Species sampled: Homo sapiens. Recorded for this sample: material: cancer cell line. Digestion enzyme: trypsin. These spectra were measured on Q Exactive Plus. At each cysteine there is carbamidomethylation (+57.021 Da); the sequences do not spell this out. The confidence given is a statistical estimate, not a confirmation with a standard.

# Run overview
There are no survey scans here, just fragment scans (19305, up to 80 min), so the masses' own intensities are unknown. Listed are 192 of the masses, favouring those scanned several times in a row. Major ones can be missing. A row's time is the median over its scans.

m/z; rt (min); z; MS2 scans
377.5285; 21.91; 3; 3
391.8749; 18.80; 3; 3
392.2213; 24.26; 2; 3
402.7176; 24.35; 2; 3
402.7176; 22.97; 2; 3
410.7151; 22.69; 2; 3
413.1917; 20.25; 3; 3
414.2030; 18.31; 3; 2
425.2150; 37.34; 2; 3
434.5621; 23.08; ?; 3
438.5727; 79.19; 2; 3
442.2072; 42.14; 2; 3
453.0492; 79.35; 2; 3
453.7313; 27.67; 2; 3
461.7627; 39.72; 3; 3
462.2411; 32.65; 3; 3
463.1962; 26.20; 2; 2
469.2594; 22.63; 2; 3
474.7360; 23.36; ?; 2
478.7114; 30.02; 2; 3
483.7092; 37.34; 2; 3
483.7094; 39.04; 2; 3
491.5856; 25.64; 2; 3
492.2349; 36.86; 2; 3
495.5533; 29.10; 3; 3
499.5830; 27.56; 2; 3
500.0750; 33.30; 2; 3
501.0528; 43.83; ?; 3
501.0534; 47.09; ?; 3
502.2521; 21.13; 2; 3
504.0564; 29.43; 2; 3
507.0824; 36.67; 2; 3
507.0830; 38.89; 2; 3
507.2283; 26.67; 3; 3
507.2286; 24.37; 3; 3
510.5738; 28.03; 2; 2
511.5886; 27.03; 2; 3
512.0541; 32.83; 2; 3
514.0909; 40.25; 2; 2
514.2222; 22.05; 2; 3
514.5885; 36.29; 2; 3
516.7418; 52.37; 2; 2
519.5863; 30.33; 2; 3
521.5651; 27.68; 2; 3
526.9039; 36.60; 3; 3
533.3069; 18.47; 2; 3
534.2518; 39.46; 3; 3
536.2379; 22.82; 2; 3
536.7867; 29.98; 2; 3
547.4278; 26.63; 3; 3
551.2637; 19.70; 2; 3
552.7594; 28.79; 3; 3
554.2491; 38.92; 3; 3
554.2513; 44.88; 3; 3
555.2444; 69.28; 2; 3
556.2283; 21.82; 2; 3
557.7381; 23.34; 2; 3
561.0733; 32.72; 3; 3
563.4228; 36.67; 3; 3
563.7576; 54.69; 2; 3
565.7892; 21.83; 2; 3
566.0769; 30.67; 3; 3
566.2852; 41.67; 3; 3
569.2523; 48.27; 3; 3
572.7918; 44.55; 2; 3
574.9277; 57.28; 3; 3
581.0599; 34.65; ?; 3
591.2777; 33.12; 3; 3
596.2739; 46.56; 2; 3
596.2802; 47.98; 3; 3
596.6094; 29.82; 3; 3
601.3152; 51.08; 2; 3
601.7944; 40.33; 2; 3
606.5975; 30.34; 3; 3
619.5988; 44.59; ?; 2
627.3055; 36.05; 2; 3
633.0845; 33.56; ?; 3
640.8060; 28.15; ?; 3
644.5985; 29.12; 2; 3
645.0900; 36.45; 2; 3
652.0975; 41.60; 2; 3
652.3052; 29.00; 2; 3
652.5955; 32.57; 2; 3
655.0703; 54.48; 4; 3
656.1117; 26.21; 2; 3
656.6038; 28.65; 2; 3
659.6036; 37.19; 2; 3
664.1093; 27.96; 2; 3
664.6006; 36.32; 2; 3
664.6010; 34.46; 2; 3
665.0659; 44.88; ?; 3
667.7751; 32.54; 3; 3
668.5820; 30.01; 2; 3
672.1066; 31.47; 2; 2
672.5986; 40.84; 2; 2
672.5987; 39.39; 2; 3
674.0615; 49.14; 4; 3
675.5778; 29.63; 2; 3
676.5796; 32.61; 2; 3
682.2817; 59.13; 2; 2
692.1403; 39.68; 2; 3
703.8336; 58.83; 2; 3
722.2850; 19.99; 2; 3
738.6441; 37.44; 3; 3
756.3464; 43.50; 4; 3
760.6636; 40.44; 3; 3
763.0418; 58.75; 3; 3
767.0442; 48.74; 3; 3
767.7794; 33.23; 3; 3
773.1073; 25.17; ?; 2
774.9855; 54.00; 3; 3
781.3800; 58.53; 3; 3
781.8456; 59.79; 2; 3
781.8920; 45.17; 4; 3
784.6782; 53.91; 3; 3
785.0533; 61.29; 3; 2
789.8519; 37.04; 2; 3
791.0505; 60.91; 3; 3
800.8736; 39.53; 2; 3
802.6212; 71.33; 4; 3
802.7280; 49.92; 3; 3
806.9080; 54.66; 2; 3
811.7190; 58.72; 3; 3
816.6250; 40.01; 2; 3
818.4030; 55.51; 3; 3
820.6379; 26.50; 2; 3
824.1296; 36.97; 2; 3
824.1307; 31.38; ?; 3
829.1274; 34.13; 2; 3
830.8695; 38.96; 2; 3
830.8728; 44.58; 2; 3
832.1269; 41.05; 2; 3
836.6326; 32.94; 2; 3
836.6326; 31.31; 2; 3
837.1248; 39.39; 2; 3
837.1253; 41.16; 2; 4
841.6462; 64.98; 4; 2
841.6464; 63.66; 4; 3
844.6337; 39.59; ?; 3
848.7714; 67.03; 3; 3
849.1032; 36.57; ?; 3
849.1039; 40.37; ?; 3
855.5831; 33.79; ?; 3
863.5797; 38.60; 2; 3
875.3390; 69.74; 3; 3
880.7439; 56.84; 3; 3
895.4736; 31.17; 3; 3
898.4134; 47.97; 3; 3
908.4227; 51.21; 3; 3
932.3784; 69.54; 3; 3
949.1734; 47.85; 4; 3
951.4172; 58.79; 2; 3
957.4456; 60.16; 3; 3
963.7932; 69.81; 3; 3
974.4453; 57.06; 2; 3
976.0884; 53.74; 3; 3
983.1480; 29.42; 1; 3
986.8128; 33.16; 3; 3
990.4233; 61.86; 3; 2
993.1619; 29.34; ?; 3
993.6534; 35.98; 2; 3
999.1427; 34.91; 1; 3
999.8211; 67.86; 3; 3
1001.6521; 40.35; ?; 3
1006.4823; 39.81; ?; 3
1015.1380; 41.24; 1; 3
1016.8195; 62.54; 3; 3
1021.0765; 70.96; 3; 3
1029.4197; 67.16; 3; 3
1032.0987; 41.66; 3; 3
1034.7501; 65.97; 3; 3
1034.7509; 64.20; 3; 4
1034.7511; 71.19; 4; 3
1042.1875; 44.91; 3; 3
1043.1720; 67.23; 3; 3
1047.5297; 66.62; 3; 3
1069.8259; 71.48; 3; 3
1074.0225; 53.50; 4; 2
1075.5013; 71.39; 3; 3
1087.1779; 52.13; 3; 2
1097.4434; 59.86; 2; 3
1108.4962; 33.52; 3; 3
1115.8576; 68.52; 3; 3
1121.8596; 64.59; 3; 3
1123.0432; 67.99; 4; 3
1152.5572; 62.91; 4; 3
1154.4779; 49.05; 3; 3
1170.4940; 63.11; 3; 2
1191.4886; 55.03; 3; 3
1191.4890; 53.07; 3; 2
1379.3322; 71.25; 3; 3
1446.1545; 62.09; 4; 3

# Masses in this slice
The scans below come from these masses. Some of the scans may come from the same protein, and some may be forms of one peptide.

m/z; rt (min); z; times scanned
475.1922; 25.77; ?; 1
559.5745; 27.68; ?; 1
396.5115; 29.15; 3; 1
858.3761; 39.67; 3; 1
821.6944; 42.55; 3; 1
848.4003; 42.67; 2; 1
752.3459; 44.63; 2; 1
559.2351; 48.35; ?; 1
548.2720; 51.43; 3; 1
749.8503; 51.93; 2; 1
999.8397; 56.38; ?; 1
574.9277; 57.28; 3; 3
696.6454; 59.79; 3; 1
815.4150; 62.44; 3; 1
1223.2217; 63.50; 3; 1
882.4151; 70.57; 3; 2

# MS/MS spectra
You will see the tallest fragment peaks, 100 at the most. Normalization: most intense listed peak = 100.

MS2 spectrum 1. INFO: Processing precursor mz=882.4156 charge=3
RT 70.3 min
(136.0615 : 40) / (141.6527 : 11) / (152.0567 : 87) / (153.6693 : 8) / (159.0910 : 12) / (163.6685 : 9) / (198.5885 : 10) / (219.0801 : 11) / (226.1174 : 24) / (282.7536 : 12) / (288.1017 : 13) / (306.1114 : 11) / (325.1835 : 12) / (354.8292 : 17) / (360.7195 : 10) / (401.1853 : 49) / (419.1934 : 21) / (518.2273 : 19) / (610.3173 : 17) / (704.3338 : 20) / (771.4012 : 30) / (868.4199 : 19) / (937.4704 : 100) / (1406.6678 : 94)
Identified fragments: 159.0910: immonium W | 219.0801: b(2) | 226.1174: internal PQ | 288.1017: b(3)-18 | 306.1114: b(3) | 401.1853: b(4)-18 | 419.1934: b(4) | 518.2273: y(9)^2 | 610.3173: internal PTSPQV | 771.4012: y(7) | 937.4704: y(9)-98 | 1406.6678: y(13)-98
Best candidate: SMSLIPTSPQVPGEWPS[Phospho]PEELGAR - 90%

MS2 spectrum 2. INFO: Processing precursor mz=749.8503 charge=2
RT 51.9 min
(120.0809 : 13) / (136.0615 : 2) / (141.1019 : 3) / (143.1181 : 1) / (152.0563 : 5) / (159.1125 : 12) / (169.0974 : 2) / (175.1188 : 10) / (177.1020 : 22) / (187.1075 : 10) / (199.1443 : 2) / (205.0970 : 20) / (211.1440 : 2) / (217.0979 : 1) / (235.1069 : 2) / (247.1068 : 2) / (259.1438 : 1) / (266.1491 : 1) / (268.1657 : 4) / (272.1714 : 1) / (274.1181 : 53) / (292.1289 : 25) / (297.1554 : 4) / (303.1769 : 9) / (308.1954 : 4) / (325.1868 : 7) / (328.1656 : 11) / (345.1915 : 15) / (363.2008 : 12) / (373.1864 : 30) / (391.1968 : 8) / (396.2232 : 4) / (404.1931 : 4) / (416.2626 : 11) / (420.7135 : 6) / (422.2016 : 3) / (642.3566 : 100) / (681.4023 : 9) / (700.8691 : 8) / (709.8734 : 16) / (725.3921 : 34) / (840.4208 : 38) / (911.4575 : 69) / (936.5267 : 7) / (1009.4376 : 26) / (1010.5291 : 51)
Identified fragments: 120.0809: immonium F | 159.1125: internal SV-28 | 169.0974: internal SV-18 | 175.1188: y(1) | 177.1020: a(2) | 187.1075: internal SV | 199.1443: internal VV | 205.0970: b(2) | 217.0979: internal FS-18 | 235.1069: internal FS | 274.1181: b(3)-18 | 292.1289: b(3) | 303.1769: y(2) | 363.2008: y(6)-98^2 | 373.1864: b(4)-18 | 391.1968: b(4) | 416.2626: y(3) | 420.7135: y(7)-98^2 | 642.3566: y(5) | 725.3921: y(6)-98 | 840.4208: y(7)-98 | 911.4575: y(8)-98 | 1009.4376: y(8) | 1010.5291: y(9)-98
Best candidate: GFSVVADT[Phospho]PELQR - 99%

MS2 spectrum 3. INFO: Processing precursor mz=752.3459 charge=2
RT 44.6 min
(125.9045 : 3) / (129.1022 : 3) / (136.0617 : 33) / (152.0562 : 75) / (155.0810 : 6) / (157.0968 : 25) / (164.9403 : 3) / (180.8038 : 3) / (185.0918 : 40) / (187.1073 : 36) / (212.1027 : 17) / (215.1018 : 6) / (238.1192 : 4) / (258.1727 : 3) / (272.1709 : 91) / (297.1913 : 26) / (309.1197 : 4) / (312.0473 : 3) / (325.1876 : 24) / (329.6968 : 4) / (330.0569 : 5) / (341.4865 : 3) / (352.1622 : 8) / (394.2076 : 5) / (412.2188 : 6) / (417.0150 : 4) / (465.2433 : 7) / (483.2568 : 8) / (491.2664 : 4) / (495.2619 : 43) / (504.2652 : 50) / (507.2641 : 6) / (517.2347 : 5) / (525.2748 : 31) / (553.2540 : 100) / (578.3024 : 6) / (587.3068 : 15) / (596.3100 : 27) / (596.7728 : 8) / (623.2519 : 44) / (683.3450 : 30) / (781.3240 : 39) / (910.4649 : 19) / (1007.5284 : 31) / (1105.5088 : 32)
Identified fragments: 155.0810: internal PG | 157.0968: internal PS-28 | 185.0918: internal PS | 187.1073: a(2) | 212.1027: internal PGG | 215.1018: b(2) | 272.1709: y(2) | 325.1876: internal PGGL | 412.2188: internal PGGLS | 483.2568: internal PGGLSA | 504.2652: y(11)-98^2 | 525.2748: y(5)-98 | 553.2540: b(6) | 596.3100: y(6)-98 | 596.7728: y(12)^2 | 623.2519: y(5) | 683.3450: y(7)-98 | 781.3240: y(7) | 910.4649: y(10)-98 | 1007.5284: y(11)-98 | 1105.5088: y(11)
Best candidate: DVPSPGGLSAPSS[Phospho]PR - 95% or DVPSPGGLSAPS[Phospho]SPR - 5%
Positional isomers that this scan does not fully resolve.

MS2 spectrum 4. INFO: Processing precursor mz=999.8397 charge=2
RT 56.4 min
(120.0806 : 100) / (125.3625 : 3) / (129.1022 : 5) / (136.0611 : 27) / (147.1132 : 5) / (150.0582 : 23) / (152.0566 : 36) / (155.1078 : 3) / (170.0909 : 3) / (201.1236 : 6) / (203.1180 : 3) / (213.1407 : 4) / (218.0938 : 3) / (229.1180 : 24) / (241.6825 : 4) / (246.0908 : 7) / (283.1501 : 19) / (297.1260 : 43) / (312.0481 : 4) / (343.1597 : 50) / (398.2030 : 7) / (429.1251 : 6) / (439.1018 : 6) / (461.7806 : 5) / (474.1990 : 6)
Identified fragments: 120.0806: immonium F | 150.0582: y(1) | 201.1236: a(2) | 218.0938: internal NM-28 | 229.1180: b(2) | 246.0908: internal NM | 297.1260: y(2) | 343.1597: b(3) | 474.1990: b(4)
Best candidate: VENMSSNQDGNDS[Phospho]DEFM - 45% or VENMSS[Phospho]NQDGNDSDEFM - 35% or VENMS[Phospho]SNQDGNDSDEFM - 15%
Positional isomers that this scan does not fully resolve.

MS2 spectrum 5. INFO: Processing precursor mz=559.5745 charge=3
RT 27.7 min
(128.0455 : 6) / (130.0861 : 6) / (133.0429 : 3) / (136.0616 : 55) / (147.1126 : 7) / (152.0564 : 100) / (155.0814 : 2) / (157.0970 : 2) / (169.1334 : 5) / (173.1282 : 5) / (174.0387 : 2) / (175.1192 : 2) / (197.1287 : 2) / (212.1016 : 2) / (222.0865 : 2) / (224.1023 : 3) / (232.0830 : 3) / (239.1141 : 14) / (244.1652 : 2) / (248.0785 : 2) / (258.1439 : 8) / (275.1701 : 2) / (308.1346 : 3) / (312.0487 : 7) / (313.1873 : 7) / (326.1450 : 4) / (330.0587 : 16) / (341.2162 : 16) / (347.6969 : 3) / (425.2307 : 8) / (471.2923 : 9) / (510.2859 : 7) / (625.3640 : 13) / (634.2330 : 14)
Identified fragments: 130.0861: y(1)-17 | 133.0429: immonium C(cam) | 147.1126: y(1) | 239.1141: b(2) | 258.1439: y(2)-17 | 275.1701: y(2) | 308.1346: b(3)-18 | 313.1873: y(6)^2 | 326.1450: b(3) | 347.6969: y(7)-98^2 | 471.2923: y(4) | 625.3640: y(6)
Best candidate: THSLCNGDS[Phospho]PGPVQK - 98%

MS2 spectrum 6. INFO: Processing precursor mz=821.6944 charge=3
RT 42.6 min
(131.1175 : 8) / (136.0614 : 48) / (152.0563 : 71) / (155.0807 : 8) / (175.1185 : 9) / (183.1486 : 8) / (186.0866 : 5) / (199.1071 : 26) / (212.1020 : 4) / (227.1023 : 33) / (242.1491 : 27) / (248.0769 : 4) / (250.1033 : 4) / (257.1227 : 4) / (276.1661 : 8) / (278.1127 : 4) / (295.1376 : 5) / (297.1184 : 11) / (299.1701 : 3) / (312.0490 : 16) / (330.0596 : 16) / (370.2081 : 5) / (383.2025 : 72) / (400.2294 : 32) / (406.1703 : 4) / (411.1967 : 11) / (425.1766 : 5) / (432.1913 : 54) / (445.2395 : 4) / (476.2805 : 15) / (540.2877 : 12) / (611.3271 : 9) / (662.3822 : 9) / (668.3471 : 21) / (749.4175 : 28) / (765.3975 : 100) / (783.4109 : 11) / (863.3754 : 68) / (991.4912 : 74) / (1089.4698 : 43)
Identified fragments: 155.0807: internal PG | 175.1185: y(1) | 186.0866: internal QG | 199.1071: internal PE-28 | 227.1023: internal PE | 242.1491: b(2) | 257.1227: internal QQ | 299.1701: internal GAGL | 370.2081: b(3) | 383.2025: y(3)-17 | 400.2294: y(3) | 411.1967: internal PQGQ | 432.1913: y(8)^2 | 540.2877: y(5)-98 | 611.3271: y(6)-98 | 668.3471: y(7)-98 | 765.3975: y(8)-98 | 863.3754: y(8) | 991.4912: y(10)-98 | 1089.4698: y(10)
Best candidate: LQQGAGLES[Phospho]PQGQPEPGAAS[Phospho]PQR - 90%

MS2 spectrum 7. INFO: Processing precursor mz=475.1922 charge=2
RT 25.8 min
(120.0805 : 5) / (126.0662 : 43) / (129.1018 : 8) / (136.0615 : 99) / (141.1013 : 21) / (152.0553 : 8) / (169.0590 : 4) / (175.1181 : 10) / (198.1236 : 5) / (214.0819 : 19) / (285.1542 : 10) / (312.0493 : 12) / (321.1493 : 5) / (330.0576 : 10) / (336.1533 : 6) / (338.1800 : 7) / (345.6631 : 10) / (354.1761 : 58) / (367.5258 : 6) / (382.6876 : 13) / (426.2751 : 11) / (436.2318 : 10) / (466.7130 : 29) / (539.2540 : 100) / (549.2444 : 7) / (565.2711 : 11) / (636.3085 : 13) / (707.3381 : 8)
Identified fragments: 175.1181: y(1) | 214.0819: b(3)-98 | 338.1800: y(2) | 354.1761: y(6)-98^2 | 382.6876: y(7)-98^2 | 539.2540: y(4) | 707.3381: y(6)-98
Best candidate: SGS[Phospho]VSNYR - 98%

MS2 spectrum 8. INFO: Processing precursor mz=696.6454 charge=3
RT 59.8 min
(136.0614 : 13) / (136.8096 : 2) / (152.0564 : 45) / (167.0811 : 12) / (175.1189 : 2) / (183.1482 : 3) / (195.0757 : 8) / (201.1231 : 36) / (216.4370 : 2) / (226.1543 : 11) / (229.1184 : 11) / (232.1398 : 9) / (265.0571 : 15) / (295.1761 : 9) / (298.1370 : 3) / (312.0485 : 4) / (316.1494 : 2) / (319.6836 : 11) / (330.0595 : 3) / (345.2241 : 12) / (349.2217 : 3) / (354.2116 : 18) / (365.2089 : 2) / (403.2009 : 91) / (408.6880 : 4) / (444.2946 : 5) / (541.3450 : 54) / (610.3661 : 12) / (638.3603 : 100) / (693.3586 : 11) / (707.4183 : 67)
Identified fragments: 175.1189: y(1) | 201.1231: a(2) | 226.1543: internal PK | 229.1184: b(2) | 232.1398: y(2) | 265.0571: internal S[Phospho]P | 298.1370: b(3)-18 | 316.1494: b(3) | 345.2241: y(3) | 354.2116: y(7)-98^2 | 403.2009: y(7)^2 | 444.2946: y(4) | 541.3450: y(5) | 610.3661: y(6)-98 | 707.4183: y(7)-98
Best candidate: DLSTS[Phospho]PKPS[Phospho]PIPS[Phospho]PVLGR - 60% or DLST[Phospho]SPKPS[Phospho]PIPS[Phospho]PVLGR - 15% or DLST[Phospho]S[Phospho]PKPSPIPS[Phospho]PVLGR - 10%
Positional isomers that this scan does not fully resolve.

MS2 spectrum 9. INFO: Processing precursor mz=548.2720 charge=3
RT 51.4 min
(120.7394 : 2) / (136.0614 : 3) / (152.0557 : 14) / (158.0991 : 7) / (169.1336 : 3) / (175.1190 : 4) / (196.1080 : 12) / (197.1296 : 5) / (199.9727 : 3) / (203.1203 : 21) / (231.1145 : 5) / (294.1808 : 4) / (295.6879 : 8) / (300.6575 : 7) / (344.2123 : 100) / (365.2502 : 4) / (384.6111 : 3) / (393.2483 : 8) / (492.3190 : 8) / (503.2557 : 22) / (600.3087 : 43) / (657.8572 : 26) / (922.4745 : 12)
Identified fragments: 169.1336: internal VP-28 | 175.1190: y(1) | 197.1296: internal VP | 203.1203: a(2) | 231.1145: b(2) | 294.1808: internal VPP | 300.6575: y(6)^2 | 393.2483: internal VPPV | 492.3190: internal PPVVV | 503.2557: y(5) | 600.3087: y(6) | 657.8572: y(14)-98^2 | 922.4745: y(10)-98
Best candidate: MVPPVVVGS[Phospho]PPGSPSR - 90%

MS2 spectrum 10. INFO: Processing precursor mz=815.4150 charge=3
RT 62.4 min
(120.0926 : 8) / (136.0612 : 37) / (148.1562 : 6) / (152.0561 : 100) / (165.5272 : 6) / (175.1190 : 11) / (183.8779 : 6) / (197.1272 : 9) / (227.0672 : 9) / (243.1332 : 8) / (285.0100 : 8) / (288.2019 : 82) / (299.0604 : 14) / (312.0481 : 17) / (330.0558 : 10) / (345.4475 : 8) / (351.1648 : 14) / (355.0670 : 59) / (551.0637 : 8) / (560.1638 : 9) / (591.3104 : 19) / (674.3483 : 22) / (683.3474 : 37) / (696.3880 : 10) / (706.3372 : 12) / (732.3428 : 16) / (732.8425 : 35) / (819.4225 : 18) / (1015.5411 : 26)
Identified fragments: 175.1190: y(1) | 288.2019: y(2) | 591.3104: y(5) | 683.3474: y(13)-98^2 | 696.3880: b(7) | 706.3372: y(6) | 732.3428: y(13)^2 | 819.4225: y(7) | 1015.5411: y(9)
Best candidate: TPTISPVITAPPSS[Phospho]PVLDTSDIR - 70% or TPTISPVITAPPS[Phospho]SPVLDTSDIR - 15%
Positional isomers that this scan does not fully resolve.

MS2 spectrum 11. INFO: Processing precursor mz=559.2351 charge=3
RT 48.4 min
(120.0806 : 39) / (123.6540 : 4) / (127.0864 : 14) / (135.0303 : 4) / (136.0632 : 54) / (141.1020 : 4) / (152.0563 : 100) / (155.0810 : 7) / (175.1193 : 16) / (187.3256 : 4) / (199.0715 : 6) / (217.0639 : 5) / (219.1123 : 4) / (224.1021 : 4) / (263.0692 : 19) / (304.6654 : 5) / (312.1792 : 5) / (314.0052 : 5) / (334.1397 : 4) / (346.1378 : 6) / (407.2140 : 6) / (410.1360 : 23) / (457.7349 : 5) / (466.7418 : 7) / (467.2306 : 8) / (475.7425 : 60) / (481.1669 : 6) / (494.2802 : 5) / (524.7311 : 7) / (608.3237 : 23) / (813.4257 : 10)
Identified fragments: 120.0806: immonium F | 127.0864: internal PG-28 | 155.0810: internal PG | 175.1193: y(1) | 199.0715: b(2)-64 | 219.1123: internal FA | 263.0692: b(2) | 304.6654: y(5)-98^2 | 312.1792: y(2) | 334.1397: internal DFA | 346.1378: b(3)-64 | 410.1360: b(3) | 475.7425: y(9)-98^2 | 481.1669: b(4) | 494.2802: y(4)-98 | 524.7311: y(9)^2 | 608.3237: y(5)-98
Best candidate: M[Oxidation]DFAFPGSTNS[Phospho]LHR - 98%

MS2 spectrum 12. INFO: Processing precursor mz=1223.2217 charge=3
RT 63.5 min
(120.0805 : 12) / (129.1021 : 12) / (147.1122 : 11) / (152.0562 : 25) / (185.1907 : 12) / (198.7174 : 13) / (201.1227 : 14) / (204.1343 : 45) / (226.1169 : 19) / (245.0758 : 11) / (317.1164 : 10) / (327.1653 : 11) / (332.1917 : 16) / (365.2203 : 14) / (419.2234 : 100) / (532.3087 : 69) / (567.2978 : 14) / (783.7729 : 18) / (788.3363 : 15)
Identified fragments: 120.0805: immonium F | 129.1021: y(1)-18 | 147.1122: y(1) | 201.1227: internal LS | 204.1343: y(2) | 245.0758: internal ED | 332.1917: y(3) | 419.2234: y(4) | 532.3087: y(5)
Best candidate: KFQDLSEGSSISQLSFAEDIS[Phospho]ADEDDQILSQGK - 10% or KFQDLSEGSSIS[Phospho]QLSFAEDISADEDDQILSQGK - 10% or KFQDLSEGSSISQLS[Phospho]FAEDISADEDDQILSQGK - 10% or KFQDLS[Phospho]EGSSISQLSFAEDISADEDDQILSQGK - 10%
Positional isomers that this scan does not fully resolve.

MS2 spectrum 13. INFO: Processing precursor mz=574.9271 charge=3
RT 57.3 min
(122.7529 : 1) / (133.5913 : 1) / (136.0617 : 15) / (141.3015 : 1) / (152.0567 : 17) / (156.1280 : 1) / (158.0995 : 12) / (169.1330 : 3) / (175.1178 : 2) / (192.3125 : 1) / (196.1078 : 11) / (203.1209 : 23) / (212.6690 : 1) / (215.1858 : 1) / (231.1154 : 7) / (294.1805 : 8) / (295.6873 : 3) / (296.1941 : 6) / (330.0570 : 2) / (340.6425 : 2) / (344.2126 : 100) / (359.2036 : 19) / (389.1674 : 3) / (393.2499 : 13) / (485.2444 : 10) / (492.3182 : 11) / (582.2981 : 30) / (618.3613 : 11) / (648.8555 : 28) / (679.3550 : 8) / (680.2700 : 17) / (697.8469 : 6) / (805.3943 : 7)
Against scan 9, this peptide measures about 79.97 Da heavier. Shared peaks include that scan's b(2) and y(1). Moved by the same mass, divided by the ion's charge: that scan's y(6) to 680.2700, y(6)^2 to 340.6425.
Identified fragments: 175.1178: y(1) | 203.1209: a(2) | 231.1154: b(2) | 294.1805: internal VPP | 296.1941: internal PVV | 340.6425: y(6)^2 | 359.2036: y(3) | 389.1674: y(7)^2 | 393.2499: internal VPPV | 485.2444: y(5)-98 | 492.3182: internal PPVVV | 582.2981: y(6)-98 | 679.3550: y(7)-98 | 680.2700: y(6) | 697.8469: y(14)-98^2
Best candidate: MVPPVVVGS[Phospho]PPGS[Phospho]PSR - 90%

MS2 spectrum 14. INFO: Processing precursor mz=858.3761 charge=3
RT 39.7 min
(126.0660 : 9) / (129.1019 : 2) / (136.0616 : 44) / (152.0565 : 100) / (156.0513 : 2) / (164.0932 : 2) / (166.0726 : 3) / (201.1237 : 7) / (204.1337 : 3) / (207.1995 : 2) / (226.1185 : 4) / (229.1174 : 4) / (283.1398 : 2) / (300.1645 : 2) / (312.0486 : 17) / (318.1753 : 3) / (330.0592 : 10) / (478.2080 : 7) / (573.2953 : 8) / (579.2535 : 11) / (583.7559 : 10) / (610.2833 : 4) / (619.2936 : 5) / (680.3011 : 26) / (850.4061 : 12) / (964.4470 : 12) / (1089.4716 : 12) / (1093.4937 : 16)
Identified fragments: 129.1019: y(1)-18 | 201.1237: b(2) | 204.1337: y(2) | 300.1645: y(3)-18 | 318.1753: y(3) | 478.2080: y(4) | 573.2953: b(5) | 579.2535: y(5) | 680.3011: y(6) | 850.4061: y(8) | 964.4470: y(9) | 1093.4937: y(10)
Best candidate: LSSERPS[Phospho]SDGEGVVENGITTCNGK - 45% or LSSERPSS[Phospho]DGEGVVENGITTCNGK - 40%
Positional isomers that this scan does not fully resolve.

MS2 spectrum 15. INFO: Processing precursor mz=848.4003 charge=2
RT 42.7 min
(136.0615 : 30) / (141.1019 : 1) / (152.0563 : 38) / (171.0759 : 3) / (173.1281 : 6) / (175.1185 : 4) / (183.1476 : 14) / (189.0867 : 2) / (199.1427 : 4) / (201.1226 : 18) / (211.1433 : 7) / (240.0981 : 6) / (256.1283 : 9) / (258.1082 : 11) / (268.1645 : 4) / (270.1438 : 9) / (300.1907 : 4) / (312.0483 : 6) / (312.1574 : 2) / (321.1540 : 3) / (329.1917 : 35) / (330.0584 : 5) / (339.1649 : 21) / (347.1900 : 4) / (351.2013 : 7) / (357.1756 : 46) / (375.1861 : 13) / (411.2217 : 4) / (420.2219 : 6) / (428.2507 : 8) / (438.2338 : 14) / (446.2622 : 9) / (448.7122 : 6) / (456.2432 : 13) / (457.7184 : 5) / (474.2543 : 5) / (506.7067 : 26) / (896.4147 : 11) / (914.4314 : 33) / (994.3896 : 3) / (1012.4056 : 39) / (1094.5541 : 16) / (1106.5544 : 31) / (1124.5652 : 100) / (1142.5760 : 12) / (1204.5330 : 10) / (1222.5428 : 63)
Identified fragments: 171.0759: internal TS-18 | 173.1281: a(2) | 175.1185: y(1) | 183.1476: internal PL-28 | 189.0867: internal TS | 201.1226: b(2) | 211.1433: internal PL | 270.1438: b(3)-18 | 329.1917: y(3) | 347.1900: a(4) | 357.1756: b(4)-18 | 375.1861: b(4) | 446.2622: a(5) | 456.2432: b(5)-18 | 457.7184: y(10)-98^2 | 474.2543: b(5) | 506.7067: y(10)^2 | 914.4314: y(10)-98 | 994.3896: y(10)-18 | 1012.4056: y(10) | 1124.5652: y(12)-98 | 1204.5330: y(12)-18 | 1222.5428: y(12)
Best candidate: VTSSVPLPSGSTSS[Phospho]PGR - 60% or VTSSVPLPSGS[Phospho]TSSPGR - 10% or VTSSVPLPSGST[Phospho]SSPGR - 5% or VTSSVPLPSGSTS[Phospho]SPGR - 5%
Positional isomers that this scan does not fully resolve.

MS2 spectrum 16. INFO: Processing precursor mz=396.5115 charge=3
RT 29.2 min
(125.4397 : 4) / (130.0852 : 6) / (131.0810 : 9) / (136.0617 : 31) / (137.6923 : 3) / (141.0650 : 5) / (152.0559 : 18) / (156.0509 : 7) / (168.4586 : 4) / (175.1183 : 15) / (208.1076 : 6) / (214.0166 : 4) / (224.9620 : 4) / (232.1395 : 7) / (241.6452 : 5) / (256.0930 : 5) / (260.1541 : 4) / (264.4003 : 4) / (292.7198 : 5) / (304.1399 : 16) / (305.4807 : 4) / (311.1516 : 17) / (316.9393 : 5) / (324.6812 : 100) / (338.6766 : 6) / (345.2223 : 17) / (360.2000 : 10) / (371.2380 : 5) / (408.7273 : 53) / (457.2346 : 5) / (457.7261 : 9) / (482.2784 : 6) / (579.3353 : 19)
Identified fragments: 131.0810: a(2) | 141.0650: b(2)-18 | 175.1183: y(1) | 232.1395: y(2) | 241.6452: y(4)^2 | 256.0930: b(3)-18 | 305.4807: y(8)^3 | 324.6812: y(6)-98^2 | 345.2223: y(3) | 360.2000: y(7)-98^2 | 408.7273: y(8)-98^2 | 482.2784: y(4) | 579.3353: y(5)
Best candidate: ASDPAS[Phospho]PHIGR - 99%

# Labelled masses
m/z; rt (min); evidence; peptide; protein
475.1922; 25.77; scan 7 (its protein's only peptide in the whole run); SGS[Phospho]VSNYR; PRKAA1 (rests on one peptide)
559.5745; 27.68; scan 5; THSLCNGDS[Phospho]PGPVQK; KAZN
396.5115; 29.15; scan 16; ASDPAS[Phospho]PHIGR; SVIL
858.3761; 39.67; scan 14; LSSERPS[Phospho]SDGEGVVENGITTCNGK (site uncertain); AFAP1
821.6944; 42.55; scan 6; LQQGAGLES[Phospho]PQGQPEPGAAS[Phospho]PQR; CCDC86
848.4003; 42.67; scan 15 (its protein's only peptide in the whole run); VTSSVPLPSGSTSS[Phospho]PGR (site uncertain); SNX17 (rests on one peptide)
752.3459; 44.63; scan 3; DVPSPGGLSAPSS[Phospho]PR (site uncertain); CRYBG2
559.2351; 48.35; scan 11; M[Oxidation]DFAFPGSTNS[Phospho]LHR; ITGB4
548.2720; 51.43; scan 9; MVPPVVVGS[Phospho]PPGSPSR; CRYBG2
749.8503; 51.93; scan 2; GFSVVADT[Phospho]PELQR; LASP1
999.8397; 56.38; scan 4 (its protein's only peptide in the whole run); VENMSSNQDGNDS[Phospho]DEFM (site uncertain); CCDC25 (rests on one peptide)
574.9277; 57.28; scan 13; MVPPVVVGS[Phospho]PPGS[Phospho]PSR; CRYBG2
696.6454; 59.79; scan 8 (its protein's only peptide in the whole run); DLSTS[Phospho]PKPS[Phospho]PIPS[Phospho]PVLGR (site uncertain); EHBP1 (rests on one peptide)
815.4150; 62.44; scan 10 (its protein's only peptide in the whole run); TPTISPVITAPPSS[Phospho]PVLDTSDIR (site uncertain); BICD1 (rests on one peptide)
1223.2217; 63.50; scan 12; KFQDLSEGSSISQLSFAEDIS[Phospho]ADEDDQILSQGK (only a guess); RRP1B, if the peptide is right
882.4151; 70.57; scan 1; SMSLIPTSPQVPGEWPS[Phospho]PEELGAR; SAMD4B

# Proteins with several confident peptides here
- Scans 3, 9 and 13: 2 peptides of Beta/gamma crystallin domain-containing protein 2 (CRYBG2, Q8N1P7). These scans cover residues 216-231 and 429-443 of its 1661 residues.